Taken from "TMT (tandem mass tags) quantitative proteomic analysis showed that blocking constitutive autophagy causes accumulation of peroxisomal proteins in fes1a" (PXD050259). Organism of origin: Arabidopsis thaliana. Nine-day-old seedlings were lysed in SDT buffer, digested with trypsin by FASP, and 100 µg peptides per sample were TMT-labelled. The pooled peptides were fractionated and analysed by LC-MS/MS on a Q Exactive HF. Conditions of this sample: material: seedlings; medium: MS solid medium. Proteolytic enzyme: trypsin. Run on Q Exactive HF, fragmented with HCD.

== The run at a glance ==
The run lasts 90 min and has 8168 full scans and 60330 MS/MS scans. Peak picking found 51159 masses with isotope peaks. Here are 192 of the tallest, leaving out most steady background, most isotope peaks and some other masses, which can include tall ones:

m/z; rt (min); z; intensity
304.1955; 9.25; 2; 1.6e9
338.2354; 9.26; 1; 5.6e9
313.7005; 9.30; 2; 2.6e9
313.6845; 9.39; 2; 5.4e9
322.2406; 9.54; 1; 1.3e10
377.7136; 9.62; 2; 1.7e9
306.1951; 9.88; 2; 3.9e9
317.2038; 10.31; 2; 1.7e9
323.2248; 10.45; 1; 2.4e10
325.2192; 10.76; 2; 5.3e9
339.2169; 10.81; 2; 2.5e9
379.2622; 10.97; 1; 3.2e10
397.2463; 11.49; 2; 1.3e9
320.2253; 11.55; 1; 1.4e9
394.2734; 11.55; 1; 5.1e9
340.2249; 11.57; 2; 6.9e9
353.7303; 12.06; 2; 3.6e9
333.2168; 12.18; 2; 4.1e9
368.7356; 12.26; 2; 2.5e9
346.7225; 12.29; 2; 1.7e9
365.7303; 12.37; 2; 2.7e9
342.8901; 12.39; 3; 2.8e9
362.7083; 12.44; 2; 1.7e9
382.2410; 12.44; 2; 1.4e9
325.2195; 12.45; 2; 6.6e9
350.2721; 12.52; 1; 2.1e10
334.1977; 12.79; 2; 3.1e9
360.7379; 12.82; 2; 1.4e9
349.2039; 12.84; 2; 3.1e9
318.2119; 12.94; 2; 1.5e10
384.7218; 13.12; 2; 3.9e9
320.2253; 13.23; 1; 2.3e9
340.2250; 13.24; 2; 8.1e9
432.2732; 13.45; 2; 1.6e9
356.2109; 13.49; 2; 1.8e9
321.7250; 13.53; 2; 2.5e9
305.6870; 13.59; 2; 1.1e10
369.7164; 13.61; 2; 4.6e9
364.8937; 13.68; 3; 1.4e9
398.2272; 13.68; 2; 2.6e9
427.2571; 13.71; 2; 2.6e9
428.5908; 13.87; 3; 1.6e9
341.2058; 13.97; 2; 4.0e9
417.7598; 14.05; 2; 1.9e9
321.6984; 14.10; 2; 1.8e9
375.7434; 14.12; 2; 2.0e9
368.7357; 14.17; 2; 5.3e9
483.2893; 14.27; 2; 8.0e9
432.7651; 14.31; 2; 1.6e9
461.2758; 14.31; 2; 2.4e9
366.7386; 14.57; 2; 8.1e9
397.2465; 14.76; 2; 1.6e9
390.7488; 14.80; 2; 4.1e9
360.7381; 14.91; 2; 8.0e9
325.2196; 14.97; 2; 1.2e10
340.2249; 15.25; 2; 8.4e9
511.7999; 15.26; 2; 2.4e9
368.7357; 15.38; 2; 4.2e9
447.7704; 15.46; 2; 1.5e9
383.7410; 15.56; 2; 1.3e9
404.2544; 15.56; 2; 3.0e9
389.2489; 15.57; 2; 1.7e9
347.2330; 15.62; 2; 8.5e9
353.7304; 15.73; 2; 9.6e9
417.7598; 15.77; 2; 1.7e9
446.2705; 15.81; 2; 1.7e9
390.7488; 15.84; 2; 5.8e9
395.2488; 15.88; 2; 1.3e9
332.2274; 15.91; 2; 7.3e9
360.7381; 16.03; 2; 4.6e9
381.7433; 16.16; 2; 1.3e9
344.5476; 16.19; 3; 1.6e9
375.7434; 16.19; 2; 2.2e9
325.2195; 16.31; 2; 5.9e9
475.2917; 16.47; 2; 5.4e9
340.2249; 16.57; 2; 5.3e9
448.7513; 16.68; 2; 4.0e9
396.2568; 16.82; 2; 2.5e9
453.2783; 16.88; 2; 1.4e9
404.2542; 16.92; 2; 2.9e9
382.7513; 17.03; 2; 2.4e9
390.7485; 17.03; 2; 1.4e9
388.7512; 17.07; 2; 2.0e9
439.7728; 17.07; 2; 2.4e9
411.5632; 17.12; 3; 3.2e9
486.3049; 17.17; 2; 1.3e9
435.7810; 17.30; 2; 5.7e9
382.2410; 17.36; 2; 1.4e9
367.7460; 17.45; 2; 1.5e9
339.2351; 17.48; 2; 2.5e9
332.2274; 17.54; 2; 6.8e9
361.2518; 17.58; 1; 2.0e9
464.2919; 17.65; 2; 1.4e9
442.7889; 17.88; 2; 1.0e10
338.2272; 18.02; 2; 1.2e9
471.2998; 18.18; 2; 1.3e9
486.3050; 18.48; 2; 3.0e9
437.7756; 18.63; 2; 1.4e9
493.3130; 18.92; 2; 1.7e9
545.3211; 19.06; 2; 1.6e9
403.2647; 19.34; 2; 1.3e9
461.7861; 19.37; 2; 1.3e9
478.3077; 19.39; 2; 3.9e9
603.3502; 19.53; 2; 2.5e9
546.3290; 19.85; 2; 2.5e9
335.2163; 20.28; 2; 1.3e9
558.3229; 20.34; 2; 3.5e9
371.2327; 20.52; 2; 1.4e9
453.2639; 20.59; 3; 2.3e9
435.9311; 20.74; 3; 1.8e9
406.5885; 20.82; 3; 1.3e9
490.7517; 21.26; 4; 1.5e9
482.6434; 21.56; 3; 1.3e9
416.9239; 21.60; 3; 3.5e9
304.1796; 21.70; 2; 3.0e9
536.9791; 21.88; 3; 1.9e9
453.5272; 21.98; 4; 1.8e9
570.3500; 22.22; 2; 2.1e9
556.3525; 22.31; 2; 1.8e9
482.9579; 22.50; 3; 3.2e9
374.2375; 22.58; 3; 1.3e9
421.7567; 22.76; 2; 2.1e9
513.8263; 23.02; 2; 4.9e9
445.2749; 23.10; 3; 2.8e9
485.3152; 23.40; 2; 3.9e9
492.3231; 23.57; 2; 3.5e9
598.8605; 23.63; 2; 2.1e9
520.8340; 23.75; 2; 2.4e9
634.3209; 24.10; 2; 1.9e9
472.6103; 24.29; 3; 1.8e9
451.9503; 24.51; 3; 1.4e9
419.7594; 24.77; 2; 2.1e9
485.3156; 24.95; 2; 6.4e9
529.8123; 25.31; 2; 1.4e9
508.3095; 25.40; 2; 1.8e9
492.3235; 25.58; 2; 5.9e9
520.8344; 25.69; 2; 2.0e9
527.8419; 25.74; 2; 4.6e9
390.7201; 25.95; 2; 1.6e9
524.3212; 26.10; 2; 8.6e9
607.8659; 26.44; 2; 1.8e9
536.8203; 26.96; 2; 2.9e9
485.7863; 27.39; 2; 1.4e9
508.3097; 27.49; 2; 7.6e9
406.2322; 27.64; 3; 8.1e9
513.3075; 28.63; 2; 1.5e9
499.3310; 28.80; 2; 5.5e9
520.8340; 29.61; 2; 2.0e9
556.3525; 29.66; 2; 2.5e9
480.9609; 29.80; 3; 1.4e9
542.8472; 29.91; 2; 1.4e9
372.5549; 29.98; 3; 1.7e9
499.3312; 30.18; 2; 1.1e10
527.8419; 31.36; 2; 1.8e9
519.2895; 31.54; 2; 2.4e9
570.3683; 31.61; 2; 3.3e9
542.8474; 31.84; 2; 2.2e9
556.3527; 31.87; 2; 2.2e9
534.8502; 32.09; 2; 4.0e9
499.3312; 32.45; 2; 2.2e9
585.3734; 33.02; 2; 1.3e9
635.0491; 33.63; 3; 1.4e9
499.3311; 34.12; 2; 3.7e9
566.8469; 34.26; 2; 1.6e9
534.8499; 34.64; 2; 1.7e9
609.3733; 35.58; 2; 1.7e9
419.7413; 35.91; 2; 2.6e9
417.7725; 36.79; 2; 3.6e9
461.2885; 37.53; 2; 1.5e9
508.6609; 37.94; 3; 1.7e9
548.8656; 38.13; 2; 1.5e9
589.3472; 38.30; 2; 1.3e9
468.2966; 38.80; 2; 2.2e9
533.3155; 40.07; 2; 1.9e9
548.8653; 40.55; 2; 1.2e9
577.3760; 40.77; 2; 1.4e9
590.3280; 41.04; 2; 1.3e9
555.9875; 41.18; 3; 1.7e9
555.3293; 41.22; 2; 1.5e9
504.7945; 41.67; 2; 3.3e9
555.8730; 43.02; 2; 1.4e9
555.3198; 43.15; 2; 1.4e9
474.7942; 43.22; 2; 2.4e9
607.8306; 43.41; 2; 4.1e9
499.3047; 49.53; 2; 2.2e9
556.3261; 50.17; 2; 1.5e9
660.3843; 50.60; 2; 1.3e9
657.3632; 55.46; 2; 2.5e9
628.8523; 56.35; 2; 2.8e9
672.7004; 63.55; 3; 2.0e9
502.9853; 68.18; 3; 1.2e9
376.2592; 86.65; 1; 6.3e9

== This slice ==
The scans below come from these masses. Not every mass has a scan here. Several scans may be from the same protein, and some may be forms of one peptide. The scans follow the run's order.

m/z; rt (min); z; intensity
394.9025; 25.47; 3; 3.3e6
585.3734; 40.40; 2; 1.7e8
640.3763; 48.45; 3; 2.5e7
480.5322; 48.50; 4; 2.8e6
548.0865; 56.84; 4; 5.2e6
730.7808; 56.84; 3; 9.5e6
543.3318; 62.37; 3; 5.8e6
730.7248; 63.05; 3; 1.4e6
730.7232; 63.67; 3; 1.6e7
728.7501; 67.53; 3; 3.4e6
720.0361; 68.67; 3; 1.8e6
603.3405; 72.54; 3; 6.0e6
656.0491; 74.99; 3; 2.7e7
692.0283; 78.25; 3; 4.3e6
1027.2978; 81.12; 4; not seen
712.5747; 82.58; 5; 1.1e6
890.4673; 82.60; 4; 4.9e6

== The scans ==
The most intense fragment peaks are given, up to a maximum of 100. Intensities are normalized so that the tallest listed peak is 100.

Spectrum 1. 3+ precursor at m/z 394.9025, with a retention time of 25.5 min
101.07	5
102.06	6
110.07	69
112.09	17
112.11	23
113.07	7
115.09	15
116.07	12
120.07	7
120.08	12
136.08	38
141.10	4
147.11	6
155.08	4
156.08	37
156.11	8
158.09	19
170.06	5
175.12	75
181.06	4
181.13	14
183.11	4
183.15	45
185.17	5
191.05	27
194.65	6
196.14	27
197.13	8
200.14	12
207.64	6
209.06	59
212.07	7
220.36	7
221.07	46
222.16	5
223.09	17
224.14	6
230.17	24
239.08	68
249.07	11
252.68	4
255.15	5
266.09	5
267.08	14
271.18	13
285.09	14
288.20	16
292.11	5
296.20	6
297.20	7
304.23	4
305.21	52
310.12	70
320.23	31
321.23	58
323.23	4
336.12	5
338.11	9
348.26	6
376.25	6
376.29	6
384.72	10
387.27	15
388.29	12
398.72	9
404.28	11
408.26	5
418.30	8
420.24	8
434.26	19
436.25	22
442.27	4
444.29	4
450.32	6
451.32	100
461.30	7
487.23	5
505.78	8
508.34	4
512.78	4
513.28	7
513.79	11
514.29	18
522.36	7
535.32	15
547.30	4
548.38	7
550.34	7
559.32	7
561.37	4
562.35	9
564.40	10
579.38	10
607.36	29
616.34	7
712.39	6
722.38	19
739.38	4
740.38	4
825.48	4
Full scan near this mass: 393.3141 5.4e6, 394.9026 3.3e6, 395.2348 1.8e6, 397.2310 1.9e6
Top candidate: (tmtpro)-RDGYVLR (confidence 98%)
Source protein: Transmembrane 9 superfamily member 11 (TMN11, Q9FYQ8)
Peaks accounted for: y1 = 175.12, whole tag = 305.21, imm. Y = 136.08, y5 = 607.36, y1-NH3 = 158.09, y6 = 722.38, imm. R-NH3 = 112.09, y2 = 288.20, y3 = 387.27, y2-NH3 = 271.18, b4²⁺ = 398.72, b3-NH3 = 616.34, y4 = 550.34, b2-NH3 = 559.32

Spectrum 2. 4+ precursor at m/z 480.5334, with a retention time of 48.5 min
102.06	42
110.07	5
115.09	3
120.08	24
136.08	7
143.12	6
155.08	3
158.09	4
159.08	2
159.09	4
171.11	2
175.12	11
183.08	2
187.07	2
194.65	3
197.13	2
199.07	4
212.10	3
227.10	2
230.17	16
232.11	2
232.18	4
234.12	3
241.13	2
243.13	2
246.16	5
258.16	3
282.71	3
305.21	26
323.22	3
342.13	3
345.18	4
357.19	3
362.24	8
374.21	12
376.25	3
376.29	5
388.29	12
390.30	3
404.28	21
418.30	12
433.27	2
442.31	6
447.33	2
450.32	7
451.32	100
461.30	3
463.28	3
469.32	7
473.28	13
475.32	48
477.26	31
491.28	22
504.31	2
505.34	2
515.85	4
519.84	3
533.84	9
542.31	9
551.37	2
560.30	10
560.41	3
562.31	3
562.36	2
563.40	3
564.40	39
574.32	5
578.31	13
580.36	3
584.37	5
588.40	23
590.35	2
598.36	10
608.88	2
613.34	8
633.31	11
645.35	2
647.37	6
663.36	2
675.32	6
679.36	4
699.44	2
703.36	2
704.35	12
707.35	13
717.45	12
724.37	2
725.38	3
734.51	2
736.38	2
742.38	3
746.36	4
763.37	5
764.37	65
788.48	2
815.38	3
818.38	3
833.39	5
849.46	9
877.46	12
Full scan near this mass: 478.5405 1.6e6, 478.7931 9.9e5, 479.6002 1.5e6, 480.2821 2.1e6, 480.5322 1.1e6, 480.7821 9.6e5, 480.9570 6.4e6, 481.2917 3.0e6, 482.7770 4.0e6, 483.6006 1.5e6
Top candidate: (tmtpro)-GDPEDAFK(tmtpro)K(tmtpro) (confidence 99%)
Source protein: Uncharacterized protein (At2g21385, A0A654EUS8)
Peaks accounted for: y1 = 451.32, imm. E = 102.06, b2 = 477.26, whole tag = 305.21, imm. F = 120.08, b1 = 362.24, y2²⁺ = 442.31, b3 = 574.32, y3²⁺ = 515.85, b5 = 818.38, int DPE = 342.13, y5²⁺ = 608.88, y4²⁺ = 551.37, b4 = 703.36
Apparently also in the isolation window: (tmtpro)-GESEGLLK(tmtpro)/3 at m/z 480.96, with b2 = 491.28, y2 = 564.40, b3 = 578.31, b4 = 707.35, y4 = 734.51, b5 = 764.37, b6 = 877.46

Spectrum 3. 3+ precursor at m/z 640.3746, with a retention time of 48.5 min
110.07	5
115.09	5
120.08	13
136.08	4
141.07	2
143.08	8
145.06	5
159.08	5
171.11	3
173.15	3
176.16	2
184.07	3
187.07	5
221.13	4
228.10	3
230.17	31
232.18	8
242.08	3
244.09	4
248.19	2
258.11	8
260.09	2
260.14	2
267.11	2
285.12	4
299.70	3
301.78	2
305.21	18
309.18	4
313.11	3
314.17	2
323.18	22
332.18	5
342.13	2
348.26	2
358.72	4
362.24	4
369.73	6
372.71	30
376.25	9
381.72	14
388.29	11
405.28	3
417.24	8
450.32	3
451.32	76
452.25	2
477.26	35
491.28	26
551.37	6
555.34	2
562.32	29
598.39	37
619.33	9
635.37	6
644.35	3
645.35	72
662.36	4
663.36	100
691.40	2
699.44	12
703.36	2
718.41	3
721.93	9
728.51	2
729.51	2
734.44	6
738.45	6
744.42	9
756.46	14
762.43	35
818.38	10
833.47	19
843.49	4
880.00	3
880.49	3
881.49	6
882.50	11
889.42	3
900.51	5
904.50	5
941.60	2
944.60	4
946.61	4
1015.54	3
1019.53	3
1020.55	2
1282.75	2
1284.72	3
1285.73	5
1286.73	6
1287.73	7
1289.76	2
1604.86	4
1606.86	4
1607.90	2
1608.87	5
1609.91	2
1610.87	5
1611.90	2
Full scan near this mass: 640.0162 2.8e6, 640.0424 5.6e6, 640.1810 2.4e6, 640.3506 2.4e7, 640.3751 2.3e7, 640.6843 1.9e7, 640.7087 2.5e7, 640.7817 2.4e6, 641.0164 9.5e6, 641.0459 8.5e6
The same neutral mass as scan 2, at another charge and at about the same time. The peaks in common include scan 2's b1, b2, b4, b5, y1 and y4²⁺.
Top candidate: (tmtpro)-GDPEDAFK(tmtpro)K(tmtpro) (confidence 90%) / (tmtpro)-GDPEDAK(tmtpro)FK(tmtpro) (confidence 5%)
Source protein: Uncharacterized protein (At2g21385, A0A654EUS8)
Fragments explained for the leading candidate: y1 = 451.32, b2 = 477.26, whole tag = 305.21, imm. F = 120.08, b5 = 818.38, y7²⁺ = 721.93, y4²⁺ = 551.37, b1 = 362.24, b6 = 889.42, b4 = 703.36
Apparently also in the isolation window: (tmtpro)-ADATVAADGSGTFK(tmtpro)/3 at m/z 640.35, with b2 = 491.28, b3 = 562.32, y2 = 598.39, b4 = 663.36, y3 = 699.44, y4 = 756.46, b5 = 762.43, b6 = 833.47, y5 = 843.49, y6 = 900.51, b7 = 904.50, y7 = 1015.54, b8 = 1019.53

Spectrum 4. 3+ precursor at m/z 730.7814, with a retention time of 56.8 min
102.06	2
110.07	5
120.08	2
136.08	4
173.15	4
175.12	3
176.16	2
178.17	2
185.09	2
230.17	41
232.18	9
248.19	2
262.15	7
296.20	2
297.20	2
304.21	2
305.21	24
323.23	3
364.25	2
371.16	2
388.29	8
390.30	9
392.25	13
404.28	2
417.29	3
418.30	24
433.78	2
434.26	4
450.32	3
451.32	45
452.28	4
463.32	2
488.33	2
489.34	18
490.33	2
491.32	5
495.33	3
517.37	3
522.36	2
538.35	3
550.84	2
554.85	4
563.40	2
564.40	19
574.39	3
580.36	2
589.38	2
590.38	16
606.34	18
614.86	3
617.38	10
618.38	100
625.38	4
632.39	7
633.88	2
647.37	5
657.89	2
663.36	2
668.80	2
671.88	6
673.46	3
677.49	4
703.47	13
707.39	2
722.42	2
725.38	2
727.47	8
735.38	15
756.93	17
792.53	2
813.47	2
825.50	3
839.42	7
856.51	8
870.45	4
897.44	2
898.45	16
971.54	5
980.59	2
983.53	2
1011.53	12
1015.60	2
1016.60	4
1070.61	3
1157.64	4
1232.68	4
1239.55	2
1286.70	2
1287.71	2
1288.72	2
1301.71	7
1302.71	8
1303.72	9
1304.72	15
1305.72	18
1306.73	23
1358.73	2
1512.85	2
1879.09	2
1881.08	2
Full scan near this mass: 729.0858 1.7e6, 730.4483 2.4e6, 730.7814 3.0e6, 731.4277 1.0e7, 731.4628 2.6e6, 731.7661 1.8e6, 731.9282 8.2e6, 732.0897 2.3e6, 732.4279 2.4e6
Top candidate: (tmtpro)-EK(tmtpro)IETSTDILK(tmtpro) at M+1 (confidence 99%)
Source protein: Uncharacterized protein (At2g21385, A0A654EUS8)
Peaks accounted for: y1 = 451.32, whole tag = 305.21, y2 = 564.40, b8²⁺ = 756.93, b4²⁺ = 554.85, y3 = 677.49, b1 = 434.26, imm. E = 102.06, b9²⁺ = 813.47, y4 = 792.53, b2²⁺ = 433.78, y6 = 980.59, b8 = 1512.85, b3²⁺ = 490.33

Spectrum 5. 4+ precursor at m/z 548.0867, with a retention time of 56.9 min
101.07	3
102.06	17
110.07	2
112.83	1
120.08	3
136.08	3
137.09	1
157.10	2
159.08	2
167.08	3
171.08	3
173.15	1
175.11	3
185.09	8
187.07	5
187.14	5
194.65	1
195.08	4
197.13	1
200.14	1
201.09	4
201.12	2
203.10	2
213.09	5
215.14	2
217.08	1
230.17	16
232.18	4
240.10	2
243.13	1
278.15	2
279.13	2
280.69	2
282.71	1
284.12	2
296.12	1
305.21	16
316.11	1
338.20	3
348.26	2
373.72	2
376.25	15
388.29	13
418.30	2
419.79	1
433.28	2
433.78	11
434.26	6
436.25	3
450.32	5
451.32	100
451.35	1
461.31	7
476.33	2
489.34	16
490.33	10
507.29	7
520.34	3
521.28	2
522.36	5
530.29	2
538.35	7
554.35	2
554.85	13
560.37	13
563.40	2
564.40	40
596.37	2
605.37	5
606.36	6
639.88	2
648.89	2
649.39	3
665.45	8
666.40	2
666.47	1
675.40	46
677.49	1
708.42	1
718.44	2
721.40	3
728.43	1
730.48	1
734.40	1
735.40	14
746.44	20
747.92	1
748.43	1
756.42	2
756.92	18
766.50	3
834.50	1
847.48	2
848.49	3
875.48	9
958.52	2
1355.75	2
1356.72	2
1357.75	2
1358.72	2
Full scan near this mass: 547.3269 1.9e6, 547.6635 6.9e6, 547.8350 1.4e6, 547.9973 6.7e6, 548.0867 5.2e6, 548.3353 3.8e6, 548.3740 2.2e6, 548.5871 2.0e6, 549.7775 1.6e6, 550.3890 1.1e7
Top candidate: (tmtpro)-EK(tmtpro)IETSTDILK(tmtpro) (confidence 99%)
Source protein: Uncharacterized protein (At2g21385, A0A654EUS8)
Peaks accounted for: y1 = 451.32, y2 = 564.40, b8²⁺ = 756.92, imm. E = 102.06, whole tag = 305.21, b4²⁺ = 554.85, b2²⁺ = 433.78, b3²⁺ = 490.33, b1 = 434.26, b5²⁺ = 605.37, b5-H2O²⁺ = 596.37, b6-H2O²⁺ = 639.88, b6²⁺ = 648.89, y2²⁺ = 282.71, b8-H2O²⁺ = 747.92, y3 = 677.49
Apparently also in the isolation window: (tmtpro)-ALADAETTIK(tmtpro)/3 at m/z 547.66, with b2 = 489.34, b3 = 560.37, y3 = 665.45, b4 = 675.40, b5 = 746.44, y4 = 766.50, b6 = 875.48

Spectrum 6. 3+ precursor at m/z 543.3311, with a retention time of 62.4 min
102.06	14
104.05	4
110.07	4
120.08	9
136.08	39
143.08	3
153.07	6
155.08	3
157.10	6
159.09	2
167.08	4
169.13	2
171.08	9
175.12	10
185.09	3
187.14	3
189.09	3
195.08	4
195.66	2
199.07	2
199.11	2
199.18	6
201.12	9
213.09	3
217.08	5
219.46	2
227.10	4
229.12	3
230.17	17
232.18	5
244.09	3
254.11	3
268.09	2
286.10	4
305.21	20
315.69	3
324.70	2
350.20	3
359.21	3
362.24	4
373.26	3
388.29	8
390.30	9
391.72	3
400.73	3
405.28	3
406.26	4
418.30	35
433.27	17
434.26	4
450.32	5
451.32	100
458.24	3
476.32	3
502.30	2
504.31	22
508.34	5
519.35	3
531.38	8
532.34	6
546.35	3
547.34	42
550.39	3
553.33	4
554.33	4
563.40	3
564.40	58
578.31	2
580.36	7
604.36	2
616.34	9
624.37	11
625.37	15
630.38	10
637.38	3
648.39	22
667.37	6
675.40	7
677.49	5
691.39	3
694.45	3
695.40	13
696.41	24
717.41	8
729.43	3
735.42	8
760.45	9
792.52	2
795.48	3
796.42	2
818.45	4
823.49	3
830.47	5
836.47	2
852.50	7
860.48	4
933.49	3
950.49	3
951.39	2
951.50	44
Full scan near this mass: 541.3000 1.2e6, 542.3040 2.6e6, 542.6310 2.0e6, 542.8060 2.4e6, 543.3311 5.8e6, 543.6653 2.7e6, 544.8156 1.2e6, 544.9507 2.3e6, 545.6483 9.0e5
Compared with scan 5, this peptide measures about 561.35 Da lighter. The peaks in common include scan 5's y1, y2 and y3.
Top candidate: (tmtpro)-IETSTDILK(tmtpro) (confidence 99%)
Source protein: Uncharacterized protein (At2g21385, A0A654EUS8)
Peaks accounted for: y1 = 451.32, y2 = 564.40, b6 = 951.50, b2 = 547.34, b1 = 418.30, b3 = 648.39, whole tag = 305.21, imm. E = 102.06, b3-H2O = 630.38, int TS-H2O = 171.08, int DI-CO = 201.12, a1 = 390.30, b4-H2O = 717.41, b4 = 735.42, y3 = 677.49, int TD = 217.08, b5-H2O = 818.45, int TS = 189.09, b6-H2O = 933.49, int DI = 229.12, a2 = 519.35, int TD-H2O = 199.07, y4 = 792.52, b5 = 836.47

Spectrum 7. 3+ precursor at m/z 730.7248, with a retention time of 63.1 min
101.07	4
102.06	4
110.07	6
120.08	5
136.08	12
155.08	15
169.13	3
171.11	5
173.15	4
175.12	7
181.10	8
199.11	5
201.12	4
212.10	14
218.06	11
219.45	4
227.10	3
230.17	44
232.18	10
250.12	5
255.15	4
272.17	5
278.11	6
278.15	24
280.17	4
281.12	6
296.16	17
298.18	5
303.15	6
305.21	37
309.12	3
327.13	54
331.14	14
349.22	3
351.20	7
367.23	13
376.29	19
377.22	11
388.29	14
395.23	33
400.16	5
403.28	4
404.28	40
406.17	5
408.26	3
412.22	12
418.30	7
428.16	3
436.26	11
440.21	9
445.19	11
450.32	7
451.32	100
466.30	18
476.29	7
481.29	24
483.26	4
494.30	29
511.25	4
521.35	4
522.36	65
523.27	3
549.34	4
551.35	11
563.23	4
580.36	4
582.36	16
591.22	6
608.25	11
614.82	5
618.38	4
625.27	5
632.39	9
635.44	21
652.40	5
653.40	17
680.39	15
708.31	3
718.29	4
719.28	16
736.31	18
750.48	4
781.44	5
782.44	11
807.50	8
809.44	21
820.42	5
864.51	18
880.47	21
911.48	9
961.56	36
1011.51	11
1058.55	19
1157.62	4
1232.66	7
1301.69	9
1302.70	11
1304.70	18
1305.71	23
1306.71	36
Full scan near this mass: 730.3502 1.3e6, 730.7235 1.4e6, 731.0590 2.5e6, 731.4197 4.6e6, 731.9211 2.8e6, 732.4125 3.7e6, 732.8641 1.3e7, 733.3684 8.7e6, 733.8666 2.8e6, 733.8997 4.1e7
Top candidate: C(cam)GINYQPPTVVPGGDLAK(tmtpro) (confidence 99%)
Source protein: Tubulin alpha-2 chain (TUBA2, B9DGT7) (or a close relative)
Peaks accounted for: y1 = 451.32, y2 = 522.36, int PGGD = 327.13, whole tag = 305.21, y7 = 961.56, int PPTV = 395.23, int PPTVV = 494.30, int PPT-H2O = 278.15, y7²⁺ = 481.29, y3 = 635.44, b6 = 736.31, y6 = 864.51, int PPT = 296.16, b6-NH3 = 719.28, b3 = 331.14, int PGG = 212.10, imm. Y = 136.08, b5 = 608.25, b2 = 218.06, b4 = 445.19, int PGGDL = 440.21, y5 = 807.50, a3 = 303.15, b5-NH3 = 591.22, int PTV = 298.18, imm. Q = 101.07, int PTV-H2O = 280.17, b6-H2O = 718.29, int PGGDLA = 511.25, a6 = 708.31, b4-NH3 = 428.16

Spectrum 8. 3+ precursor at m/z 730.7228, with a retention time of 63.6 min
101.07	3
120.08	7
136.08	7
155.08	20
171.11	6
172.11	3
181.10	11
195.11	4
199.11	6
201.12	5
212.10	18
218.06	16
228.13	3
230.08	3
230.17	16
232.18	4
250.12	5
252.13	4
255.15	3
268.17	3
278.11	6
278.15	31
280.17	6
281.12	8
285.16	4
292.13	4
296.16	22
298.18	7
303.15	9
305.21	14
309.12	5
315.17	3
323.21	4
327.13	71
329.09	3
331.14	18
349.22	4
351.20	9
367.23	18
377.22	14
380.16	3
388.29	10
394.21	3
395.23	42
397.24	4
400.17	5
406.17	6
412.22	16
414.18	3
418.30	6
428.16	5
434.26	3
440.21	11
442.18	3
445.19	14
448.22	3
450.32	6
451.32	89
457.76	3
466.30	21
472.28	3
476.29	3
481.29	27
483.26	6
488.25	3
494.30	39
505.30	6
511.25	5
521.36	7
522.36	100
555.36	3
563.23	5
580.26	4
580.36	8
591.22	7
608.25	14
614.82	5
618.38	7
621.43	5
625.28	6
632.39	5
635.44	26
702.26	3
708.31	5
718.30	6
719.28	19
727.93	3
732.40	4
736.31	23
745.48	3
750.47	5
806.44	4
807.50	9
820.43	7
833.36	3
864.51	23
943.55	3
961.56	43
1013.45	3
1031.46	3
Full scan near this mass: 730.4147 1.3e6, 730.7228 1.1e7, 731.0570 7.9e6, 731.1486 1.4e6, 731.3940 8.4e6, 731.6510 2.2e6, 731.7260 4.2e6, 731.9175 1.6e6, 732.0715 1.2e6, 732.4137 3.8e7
Same precursor as scan 7. Shared peaks include scan 7's b5, b6, y1, y2, y3, y6, y7 and y7²⁺.
Top candidate: C(cam)GINYQPPTVVPGGDLAK(tmtpro) (confidence 99%)
Source protein: Tubulin alpha-2 chain (TUBA2, B9DGT7) (or a close relative)
Peaks accounted for: y2 = 522.36, y1 = 451.32, int PGGD = 327.13, y7 = 961.56, int PPTV = 395.23, int PPTVV = 494.30, int PPT-H2O = 278.15, y7²⁺ = 481.29, y3 = 635.44, y6 = 864.51, b6 = 736.31, int PPT = 296.16, int PG = 155.08, b6-NH3 = 719.28, b3 = 331.14, int PGG = 212.10, b2 = 218.06, whole tag = 305.21, b5 = 608.25, b4 = 445.19, int PT-H2O = 181.10, int PGGDL = 440.21, a3 = 303.15, imm. Y = 136.08, b5-NH3 = 591.22, int PTV = 298.18, int NYQ = 406.17, int NY = 278.11, int PT = 199.11, int PTV-H2O = 280.17, int GI = 171.11, b6-H2O = 718.30, int NY-CO = 250.12, int TV = 201.12, int PGGDLA = 511.25, y4 = 750.47, b4-NH3 = 428.16, a6 = 708.31, int PP = 195.11, int GIN = 285.16, a5 = 580.26, int PTVV = 397.24, int YQ = 292.13, int GGD = 230.08, imm. Q = 101.07, y12²⁺ = 727.93, int GINY = 448.22, b7 = 833.36, int IN = 228.13, b9 = 1031.46, y7-H2O²⁺ = 472.28, y7-H2O = 943.55, b9-H2O = 1013.45

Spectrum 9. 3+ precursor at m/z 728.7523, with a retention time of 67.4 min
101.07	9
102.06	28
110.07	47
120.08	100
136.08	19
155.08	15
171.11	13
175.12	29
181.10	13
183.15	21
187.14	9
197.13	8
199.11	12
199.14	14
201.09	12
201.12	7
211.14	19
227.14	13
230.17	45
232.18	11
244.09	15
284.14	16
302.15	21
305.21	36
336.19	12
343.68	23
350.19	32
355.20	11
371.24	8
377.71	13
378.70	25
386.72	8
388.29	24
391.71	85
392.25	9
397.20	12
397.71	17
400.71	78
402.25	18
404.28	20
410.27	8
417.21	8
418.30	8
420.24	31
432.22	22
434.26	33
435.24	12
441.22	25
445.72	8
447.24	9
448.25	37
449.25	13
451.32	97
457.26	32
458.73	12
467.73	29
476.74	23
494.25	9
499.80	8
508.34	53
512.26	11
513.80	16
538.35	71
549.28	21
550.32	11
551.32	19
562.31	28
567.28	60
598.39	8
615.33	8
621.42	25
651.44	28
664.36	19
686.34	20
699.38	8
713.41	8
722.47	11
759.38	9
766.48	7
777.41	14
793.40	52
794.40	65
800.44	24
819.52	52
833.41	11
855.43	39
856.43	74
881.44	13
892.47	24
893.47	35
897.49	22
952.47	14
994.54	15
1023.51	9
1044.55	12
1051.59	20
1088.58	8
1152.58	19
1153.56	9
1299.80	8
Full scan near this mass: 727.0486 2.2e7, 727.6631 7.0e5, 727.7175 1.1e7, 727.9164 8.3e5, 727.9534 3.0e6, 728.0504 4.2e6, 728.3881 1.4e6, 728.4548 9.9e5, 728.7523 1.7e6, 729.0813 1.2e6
Top candidate: (tmtpro)-VM(ox)GTGDAAEVIPTIGK(tmtpro) at M+1 (confidence 90%)
Source protein: Transmembrane 9 superfamily member 11 (TMN11, Q9FYQ8)
Peaks accounted for: y1 = 451.32, y2 = 508.34, y5 = 819.52, whole tag = 305.21, imm. E = 102.06, y3 = 621.42, b1 = 404.28, b2 = 551.32, b7 = 952.47, y4 = 722.47, b8 = 1023.51, y5²⁺ = 410.27

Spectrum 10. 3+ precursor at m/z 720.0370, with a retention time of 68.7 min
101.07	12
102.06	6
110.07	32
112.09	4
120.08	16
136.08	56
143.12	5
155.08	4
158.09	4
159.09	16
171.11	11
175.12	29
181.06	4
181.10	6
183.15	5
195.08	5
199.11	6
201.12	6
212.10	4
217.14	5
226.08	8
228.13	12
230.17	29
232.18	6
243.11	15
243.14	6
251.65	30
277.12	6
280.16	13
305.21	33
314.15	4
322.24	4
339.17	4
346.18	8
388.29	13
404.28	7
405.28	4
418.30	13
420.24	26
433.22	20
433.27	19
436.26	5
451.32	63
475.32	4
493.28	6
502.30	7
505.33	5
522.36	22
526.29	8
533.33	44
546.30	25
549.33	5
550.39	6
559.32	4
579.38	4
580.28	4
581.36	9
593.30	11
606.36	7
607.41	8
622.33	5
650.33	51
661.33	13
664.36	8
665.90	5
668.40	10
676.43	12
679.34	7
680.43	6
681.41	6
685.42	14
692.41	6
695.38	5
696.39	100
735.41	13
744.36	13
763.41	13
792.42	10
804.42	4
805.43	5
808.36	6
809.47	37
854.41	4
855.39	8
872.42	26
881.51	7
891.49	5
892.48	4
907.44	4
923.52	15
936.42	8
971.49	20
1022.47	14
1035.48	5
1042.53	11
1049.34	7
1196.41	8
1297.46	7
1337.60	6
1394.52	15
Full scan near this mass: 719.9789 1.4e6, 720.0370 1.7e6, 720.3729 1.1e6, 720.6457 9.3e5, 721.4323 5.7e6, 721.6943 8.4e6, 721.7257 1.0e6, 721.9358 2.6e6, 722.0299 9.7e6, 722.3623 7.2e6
Top candidate: (tmtpro)-DLYINQAVQM(ox)DISGNR at M+1 (confidence 99%)
Source protein: Small ribosomal subunit protein eS7y (RPS7B, Q9M885)
Peaks accounted for: b3 = 696.39, imm. Y = 136.08, b2 = 533.33, b4 = 809.47, whole tag = 305.21, y1 = 175.12, b1 = 420.24, y8-CH4SO = 872.42, y5 = 546.30, y4 = 433.22, y9-CH4SO = 971.49, b5 = 923.52, y6 = 661.33, y7-CH4SO = 744.36, imm. Q = 101.07, y10-CH4SO = 1042.53, a3 = 668.40, y8 = 936.42, y3 = 346.18, y7 = 808.36, a2 = 505.33, y9 = 1035.48, int NQA = 314.15, y1-NH3 = 158.09, imm. R-NH3 = 112.09

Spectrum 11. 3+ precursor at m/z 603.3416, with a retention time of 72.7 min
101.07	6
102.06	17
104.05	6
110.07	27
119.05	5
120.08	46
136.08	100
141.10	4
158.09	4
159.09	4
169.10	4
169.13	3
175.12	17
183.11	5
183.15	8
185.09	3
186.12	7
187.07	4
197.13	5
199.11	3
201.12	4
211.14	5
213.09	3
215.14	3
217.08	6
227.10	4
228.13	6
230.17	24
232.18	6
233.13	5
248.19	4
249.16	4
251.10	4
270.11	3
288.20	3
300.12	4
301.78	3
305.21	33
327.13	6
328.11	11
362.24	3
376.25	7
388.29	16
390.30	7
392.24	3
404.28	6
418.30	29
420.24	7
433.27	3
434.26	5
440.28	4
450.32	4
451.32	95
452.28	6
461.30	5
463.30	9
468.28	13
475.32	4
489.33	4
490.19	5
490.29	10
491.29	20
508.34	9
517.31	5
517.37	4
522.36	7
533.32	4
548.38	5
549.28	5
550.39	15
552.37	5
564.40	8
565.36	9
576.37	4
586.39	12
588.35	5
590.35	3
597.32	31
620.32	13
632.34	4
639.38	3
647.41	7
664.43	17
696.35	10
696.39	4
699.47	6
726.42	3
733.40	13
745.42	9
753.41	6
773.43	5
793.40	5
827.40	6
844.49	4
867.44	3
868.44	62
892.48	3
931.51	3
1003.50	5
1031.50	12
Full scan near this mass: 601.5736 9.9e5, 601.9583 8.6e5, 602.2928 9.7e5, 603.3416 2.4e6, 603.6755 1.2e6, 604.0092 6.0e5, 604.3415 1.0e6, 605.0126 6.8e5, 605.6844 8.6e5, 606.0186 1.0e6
Top candidate: (tmtpro)-YEVGDYLNVK(tmtpro) (confidence 99%)
Source protein: Transmembrane 9 superfamily member 11 (TMN11, Q9FYQ8)
Peaks accounted for: imm. Y = 136.08, y1 = 451.32, b5 = 868.44, whole tag = 305.21, b2 = 597.32, y3 = 664.43, imm. E = 102.06, y2 = 550.39, b1 = 468.28, b6 = 1031.50, y3-NH3 = 647.41, b4 = 753.41, a6 = 1003.50, b3 = 696.39, a1 = 440.28

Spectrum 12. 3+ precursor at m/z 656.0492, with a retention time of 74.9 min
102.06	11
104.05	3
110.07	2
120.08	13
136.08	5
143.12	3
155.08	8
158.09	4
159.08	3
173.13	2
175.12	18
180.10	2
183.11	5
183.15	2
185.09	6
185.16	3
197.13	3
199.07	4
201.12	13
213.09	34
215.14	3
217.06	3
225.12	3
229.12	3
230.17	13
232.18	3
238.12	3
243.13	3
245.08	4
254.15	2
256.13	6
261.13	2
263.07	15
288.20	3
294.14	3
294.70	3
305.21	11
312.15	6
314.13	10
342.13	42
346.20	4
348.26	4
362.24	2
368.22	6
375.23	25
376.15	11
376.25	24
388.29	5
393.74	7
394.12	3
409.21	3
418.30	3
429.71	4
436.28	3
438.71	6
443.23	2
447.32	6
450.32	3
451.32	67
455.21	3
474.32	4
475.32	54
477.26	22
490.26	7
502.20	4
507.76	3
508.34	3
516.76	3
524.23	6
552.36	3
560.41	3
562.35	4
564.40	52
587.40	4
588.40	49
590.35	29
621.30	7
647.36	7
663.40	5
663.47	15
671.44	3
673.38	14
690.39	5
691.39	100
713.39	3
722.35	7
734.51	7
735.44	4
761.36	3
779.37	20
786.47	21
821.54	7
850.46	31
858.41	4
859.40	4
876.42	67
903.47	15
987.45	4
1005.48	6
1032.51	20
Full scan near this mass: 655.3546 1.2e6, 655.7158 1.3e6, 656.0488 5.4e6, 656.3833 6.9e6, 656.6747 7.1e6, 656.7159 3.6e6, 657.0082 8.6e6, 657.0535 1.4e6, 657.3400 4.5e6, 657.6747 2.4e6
Top candidate: (tmtpro)-GDITPDELSAVIK(tmtpro) (confidence 99%)
Source protein: Uncharacterized protein (At2g21385, A0A654EUS8)
Peaks accounted for: b4 = 691.39, y1 = 451.32, y2 = 564.40, int PDE = 342.13, b3 = 590.35, b2 = 477.26, b7 = 1032.51, y3 = 663.47, b6 = 903.47, b4-H2O = 673.38, whole tag = 305.21, imm. E = 102.06, int TPD = 314.13, y4 = 734.51, y5 = 821.54, a4 = 663.40, a3 = 562.35, int PDEL = 455.21, b1 = 362.24

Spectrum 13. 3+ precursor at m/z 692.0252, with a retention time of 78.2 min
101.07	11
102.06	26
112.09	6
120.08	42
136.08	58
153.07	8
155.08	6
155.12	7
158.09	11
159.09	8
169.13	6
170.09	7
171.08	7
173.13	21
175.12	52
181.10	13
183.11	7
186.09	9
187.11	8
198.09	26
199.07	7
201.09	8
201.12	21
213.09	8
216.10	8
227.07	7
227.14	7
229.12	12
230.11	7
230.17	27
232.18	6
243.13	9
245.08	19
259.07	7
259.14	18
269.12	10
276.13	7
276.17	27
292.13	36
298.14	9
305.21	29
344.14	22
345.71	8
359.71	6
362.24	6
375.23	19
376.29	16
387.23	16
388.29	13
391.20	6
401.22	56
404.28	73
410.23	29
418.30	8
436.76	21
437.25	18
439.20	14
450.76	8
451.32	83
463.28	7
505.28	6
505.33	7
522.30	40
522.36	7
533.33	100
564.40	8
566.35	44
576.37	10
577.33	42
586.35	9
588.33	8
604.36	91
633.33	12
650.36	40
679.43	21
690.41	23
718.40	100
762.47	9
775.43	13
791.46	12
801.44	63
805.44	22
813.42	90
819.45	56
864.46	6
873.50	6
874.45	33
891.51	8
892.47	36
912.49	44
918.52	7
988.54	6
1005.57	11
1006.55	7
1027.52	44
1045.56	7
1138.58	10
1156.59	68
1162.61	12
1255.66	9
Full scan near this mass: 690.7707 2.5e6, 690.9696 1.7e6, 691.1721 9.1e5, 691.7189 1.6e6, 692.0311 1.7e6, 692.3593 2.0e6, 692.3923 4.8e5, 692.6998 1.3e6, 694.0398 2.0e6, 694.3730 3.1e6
Top candidate: (tmtpro)-VEANTVEDVYQFVTR (confidence 90%)
Source protein: Glycine--tRNA ligase, chloroplastic/mitochondrial 2 (EDD1, Q8L785)
Peaks accounted for: b4 = 718.40, b2 = 533.33, b3 = 604.36, y6 = 813.42, b1 = 404.28, b5-H2O = 801.44, imm. Y = 136.08, b5 = 819.45, y1 = 175.12, y8 = 1027.52, y7 = 912.49, imm. F = 120.08, y4 = 522.30, y5 = 650.36, int YQ = 292.13, whole tag = 305.21, y2 = 276.17, imm. E = 102.06, int NT-H2O = 198.09, a4 = 690.41, int VED = 344.14, int TV = 201.12, int TV-CO = 173.13, int ED = 245.08, y3 = 375.23, y2-NH3 = 259.14, a1 = 376.29, int YQF = 439.20, int VE = 229.12, y5-NH3 = 633.33, a5 = 791.46, imm. Q = 101.07, y1-NH3 = 158.09, a3 = 576.37, int AN = 186.09, b3-H2O = 586.35, int NT = 216.10, int EA = 201.09, b6 = 918.52, int QF = 276.13, a2 = 505.33, int TV-H2O = 183.11, int ED-H2O = 227.07, imm. R-NH3 = 112.09, y4-NH3 = 505.28, int VYQ = 391.20

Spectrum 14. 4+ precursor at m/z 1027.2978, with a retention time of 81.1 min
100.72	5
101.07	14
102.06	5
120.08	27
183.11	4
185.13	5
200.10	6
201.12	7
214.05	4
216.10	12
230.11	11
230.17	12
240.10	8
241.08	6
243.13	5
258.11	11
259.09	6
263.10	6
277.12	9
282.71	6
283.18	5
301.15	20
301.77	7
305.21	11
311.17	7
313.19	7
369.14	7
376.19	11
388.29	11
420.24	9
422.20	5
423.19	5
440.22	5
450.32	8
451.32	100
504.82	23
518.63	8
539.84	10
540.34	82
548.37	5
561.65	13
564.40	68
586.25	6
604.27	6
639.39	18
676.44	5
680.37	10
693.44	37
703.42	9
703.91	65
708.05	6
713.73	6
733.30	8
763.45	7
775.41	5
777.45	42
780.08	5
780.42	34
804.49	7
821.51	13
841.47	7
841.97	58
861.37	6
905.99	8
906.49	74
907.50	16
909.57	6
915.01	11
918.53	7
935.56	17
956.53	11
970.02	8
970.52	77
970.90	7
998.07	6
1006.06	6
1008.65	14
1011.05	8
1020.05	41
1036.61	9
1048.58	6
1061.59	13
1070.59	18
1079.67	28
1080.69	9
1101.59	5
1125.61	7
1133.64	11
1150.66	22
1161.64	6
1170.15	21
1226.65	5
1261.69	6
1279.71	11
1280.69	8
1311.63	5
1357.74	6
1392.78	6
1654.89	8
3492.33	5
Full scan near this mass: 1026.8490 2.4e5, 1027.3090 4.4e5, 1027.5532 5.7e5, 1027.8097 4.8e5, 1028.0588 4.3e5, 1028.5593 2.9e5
Top candidate: (tmtpro)-DK(tmtpro)GVAPTEFEEQVTQALFDLENTNQELK(tmtpro) (confidence 99%)
Source protein: Small ribosomal subunit protein eS7y (RPS7B, Q9M885)
Peaks accounted for: y1 = 451.32, b5²⁺ = 540.34, b12²⁺ = 970.52, b11²⁺ = 906.49, y2 = 564.40, b8²⁺ = 703.91, b10²⁺ = 841.97, b9²⁺ = 777.45, b13²⁺ = 1020.05, y3 = 693.44, b5 = 1079.67, imm. F = 120.08, b4²⁺ = 504.82, int TQA = 301.15, b7²⁺ = 639.39, b14²⁺ = 1070.59, y5 = 935.56, imm. Q = 101.07, b4 = 1008.65, y4 = 821.51, int NT = 216.10, whole tag = 305.21, int TQ = 230.11, int EQ = 258.11, int LFD = 376.19, int EF = 277.12, y6 = 1036.61, b1 = 420.24, b13-H2O²⁺ = 1011.05, int EQ-H2O = 240.10, int PTEFEE = 733.30, y4-NH3 = 804.49, b15-H2O²⁺ = 1125.61, int QAL = 313.19, y5-NH3 = 918.53, int VT = 201.12, int EE = 259.09, int FD = 263.10, b3 = 909.57, int PTEFE = 604.27, y2²⁺ = 282.71, y8-H2O = 1261.69, int EE-H2O = 241.08, int QA = 200.10, y9 = 1392.78, b17²⁺ = 1226.65, int LE = 243.13, imm. E = 102.06, int AL = 185.13, int VT-H2O = 183.11

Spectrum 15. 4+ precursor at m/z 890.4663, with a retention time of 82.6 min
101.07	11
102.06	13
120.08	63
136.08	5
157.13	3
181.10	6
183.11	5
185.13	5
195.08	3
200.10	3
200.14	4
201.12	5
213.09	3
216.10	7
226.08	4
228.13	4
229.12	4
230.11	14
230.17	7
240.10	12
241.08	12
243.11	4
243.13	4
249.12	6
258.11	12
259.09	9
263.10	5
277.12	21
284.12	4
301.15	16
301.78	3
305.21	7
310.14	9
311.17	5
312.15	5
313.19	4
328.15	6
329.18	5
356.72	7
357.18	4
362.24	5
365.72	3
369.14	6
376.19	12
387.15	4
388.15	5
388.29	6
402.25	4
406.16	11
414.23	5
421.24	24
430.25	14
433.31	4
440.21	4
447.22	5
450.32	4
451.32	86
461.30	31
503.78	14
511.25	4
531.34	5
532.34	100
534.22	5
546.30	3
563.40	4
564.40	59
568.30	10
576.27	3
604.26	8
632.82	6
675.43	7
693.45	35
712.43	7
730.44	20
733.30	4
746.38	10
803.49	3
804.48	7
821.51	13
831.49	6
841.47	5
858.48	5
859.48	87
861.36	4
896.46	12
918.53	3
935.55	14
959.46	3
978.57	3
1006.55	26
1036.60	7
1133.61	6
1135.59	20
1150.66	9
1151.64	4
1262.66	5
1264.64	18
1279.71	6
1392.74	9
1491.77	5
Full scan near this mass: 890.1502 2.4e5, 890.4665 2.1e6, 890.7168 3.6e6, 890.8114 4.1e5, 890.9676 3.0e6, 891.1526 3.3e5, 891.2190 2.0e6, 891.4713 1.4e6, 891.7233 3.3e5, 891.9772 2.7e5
Against scan 14, this peptide measures about 547.33 Da lighter. Shared peaks include that scan's y1, y2, y3, y4, y5 and y6. Shifted by that mass: that scan's b5 to 532.34 (b3 here).
Top candidate: (tmtpro)-GVAPTEFEEQVTQALFDLENTNQELK(tmtpro) (confidence 99%)
Source protein: Small ribosomal subunit protein eS7y (RPS7B, Q9M885)
Peaks accounted for: b3 = 532.34, b6 = 859.48, y1 = 451.32, imm. F = 120.08, y2 = 564.40, y3 = 693.45, b2 = 461.30, b7 = 1006.55, int EF = 277.12, b5 = 730.44, b8 = 1135.59, b9 = 1264.64, int TQA = 301.15, y5 = 935.55, int TQ = 230.11, imm. E = 102.06, y4 = 821.51, int EQ-H2O = 240.10, int LFD = 376.19, int EE-H2O = 241.08, int EQ = 258.11, int EFE = 406.16, imm. Q = 101.07, int EE = 259.09, int PTE-H2O = 310.14, int PTEFE = 604.26, y6 = 1036.60, b5-H2O = 712.43, y4-NH3 = 804.48, y3-H2O = 675.43, whole tag = 305.21, int NT = 216.10, y7-NH3 = 1133.61, a6 = 831.49, int EEQ-H2O = 369.14, int EF-CO = 249.12, int PTE = 328.15, b1 = 362.24, int FD = 263.10, int QVT-H2O = 311.17, int VT-H2O = 183.11, int ALFD = 447.22, int VT = 201.12, b11 = 1491.77, b6-H2O = 841.47, int FEEQ = 534.22, int QVT = 329.18, int EFE-H2O = 388.15, y8-NH3 = 1262.66, int AL = 185.13, int TQAL = 414.23, int NQ = 243.11, int PTEFEE = 733.30, int QV = 228.13, int EQV = 357.18, a2 = 433.31, int DL = 229.12, int QAL = 313.19, int EEQ = 387.15, int LE = 243.13, int QV-CO = 200.14, y4-H2O²⁺ = 402.25, int QA = 200.10, int AL-CO = 157.13, y4-H2O = 803.49

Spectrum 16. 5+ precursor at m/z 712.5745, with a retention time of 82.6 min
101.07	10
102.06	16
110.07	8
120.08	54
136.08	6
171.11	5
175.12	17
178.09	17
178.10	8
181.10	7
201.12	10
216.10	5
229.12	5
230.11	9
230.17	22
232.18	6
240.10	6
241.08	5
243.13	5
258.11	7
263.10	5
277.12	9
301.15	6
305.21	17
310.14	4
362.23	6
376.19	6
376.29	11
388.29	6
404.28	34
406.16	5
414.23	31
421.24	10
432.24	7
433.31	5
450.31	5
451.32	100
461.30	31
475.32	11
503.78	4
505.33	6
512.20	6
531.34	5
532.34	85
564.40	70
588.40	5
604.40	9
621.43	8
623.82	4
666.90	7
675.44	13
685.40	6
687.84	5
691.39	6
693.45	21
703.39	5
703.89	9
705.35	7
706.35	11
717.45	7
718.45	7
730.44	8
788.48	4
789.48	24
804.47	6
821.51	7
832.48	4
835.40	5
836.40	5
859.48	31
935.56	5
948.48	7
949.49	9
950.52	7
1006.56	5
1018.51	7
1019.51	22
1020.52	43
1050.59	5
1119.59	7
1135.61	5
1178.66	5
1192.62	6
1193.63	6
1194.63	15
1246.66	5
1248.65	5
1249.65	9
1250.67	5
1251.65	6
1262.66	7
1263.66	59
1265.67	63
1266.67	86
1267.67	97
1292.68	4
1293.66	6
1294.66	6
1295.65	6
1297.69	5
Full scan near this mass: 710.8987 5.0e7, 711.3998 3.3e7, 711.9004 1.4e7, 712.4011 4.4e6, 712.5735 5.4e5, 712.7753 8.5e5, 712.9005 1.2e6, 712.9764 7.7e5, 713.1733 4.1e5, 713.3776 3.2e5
The same neutral mass as scan 15, at another charge and at about the same time. The peaks in common include that scan's b6, b7, b8, y1, y2, y3, y4 and y5.
Top candidate: (tmtpro)-GVAPTEFEEQVTQALFDLENTNQELK(tmtpro) (confidence 90%)
Source protein: Small ribosomal subunit protein eS7y (RPS7B, Q9M885)
Peaks accounted for: y1 = 451.32, b3 = 532.34, y2 = 564.40, imm. F = 120.08, b2 = 461.30, b6 = 859.48, y3 = 693.45, whole tag = 305.21, imm. E = 102.06, y3-H2O = 675.44, imm. Q = 101.07, b5 = 730.44, y4 = 821.51, y8-NH3 = 1262.66, int LFD = 376.19, y4-NH3 = 804.47, b1 = 362.23, int TQA = 301.15, b8 = 1135.61, a2 = 433.31, b7 = 1006.56, y5 = 935.56, int EFE = 406.16

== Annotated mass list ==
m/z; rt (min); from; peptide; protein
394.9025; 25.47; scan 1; (tmtpro)-RDGYVLR; TMN11
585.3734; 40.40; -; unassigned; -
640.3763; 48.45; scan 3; (tmtpro)-GDPEDAFK(tmtpro)K(tmtpro); Uncharacterized protein (A0A654EUS8)
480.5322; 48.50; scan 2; (tmtpro)-GDPEDAFK(tmtpro)K(tmtpro); Uncharacterized protein (A0A654EUS8)
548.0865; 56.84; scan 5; (tmtpro)-EK(tmtpro)IETSTDILK(tmtpro); Uncharacterized protein (A0A654EUS8)
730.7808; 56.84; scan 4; (tmtpro)-EK(tmtpro)IETSTDILK(tmtpro) at M+1; Uncharacterized protein (A0A654EUS8)
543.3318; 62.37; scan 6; (tmtpro)-IETSTDILK(tmtpro); Uncharacterized protein (A0A654EUS8)
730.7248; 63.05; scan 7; C(cam)GINYQPPTVVPGGDLAK(tmtpro); TUBA2 (or a close relative)
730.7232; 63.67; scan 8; C(cam)GINYQPPTVVPGGDLAK(tmtpro); TUBA2 (or a close relative)
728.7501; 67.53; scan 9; (tmtpro)-VM(ox)GTGDAAEVIPTIGK(tmtpro) at M+1; TMN11
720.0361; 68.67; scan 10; (tmtpro)-DLYINQAVQM(ox)DISGNR at M+1; RPS7B
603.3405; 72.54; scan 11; (tmtpro)-YEVGDYLNVK(tmtpro); TMN11
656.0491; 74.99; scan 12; (tmtpro)-GDITPDELSAVIK(tmtpro); Uncharacterized protein (A0A654EUS8)
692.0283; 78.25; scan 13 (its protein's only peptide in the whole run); (tmtpro)-VEANTVEDVYQFVTR; EDD1 (rests on one peptide)
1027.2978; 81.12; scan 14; (tmtpro)-DK(tmtpro)GVAPTEFEEQVTQALFDLENTNQELK(tmtpro); RPS7B
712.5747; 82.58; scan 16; (tmtpro)-GVAPTEFEEQVTQALFDLENTNQELK(tmtpro); RPS7B
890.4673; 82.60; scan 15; (tmtpro)-GVAPTEFEEQVTQALFDLENTNQELK(tmtpro); RPS7B

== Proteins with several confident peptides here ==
- Scans 1, 9 and 11: 3 peptides of Transmembrane 9 superfamily member 11 (TMN11, Q9FYQ8). These scans cover residues 34-43, 143-149 and 187-202 of its 658 residues.
- Scans 2, 3, 4, 5, 6 and 12: 4 peptides of Uncharacterized protein (At2g21385, A0A654EUS8). These scans cover residues 64-72, 146-156 and 278-290 of its 330 residues.
- Scans 10, 14, 15 and 16: 3 peptides of Small ribosomal subunit protein eS7y (RPS7B, Q9M885). These scans cover residues 11-38 and 43-58 of its 191 residues.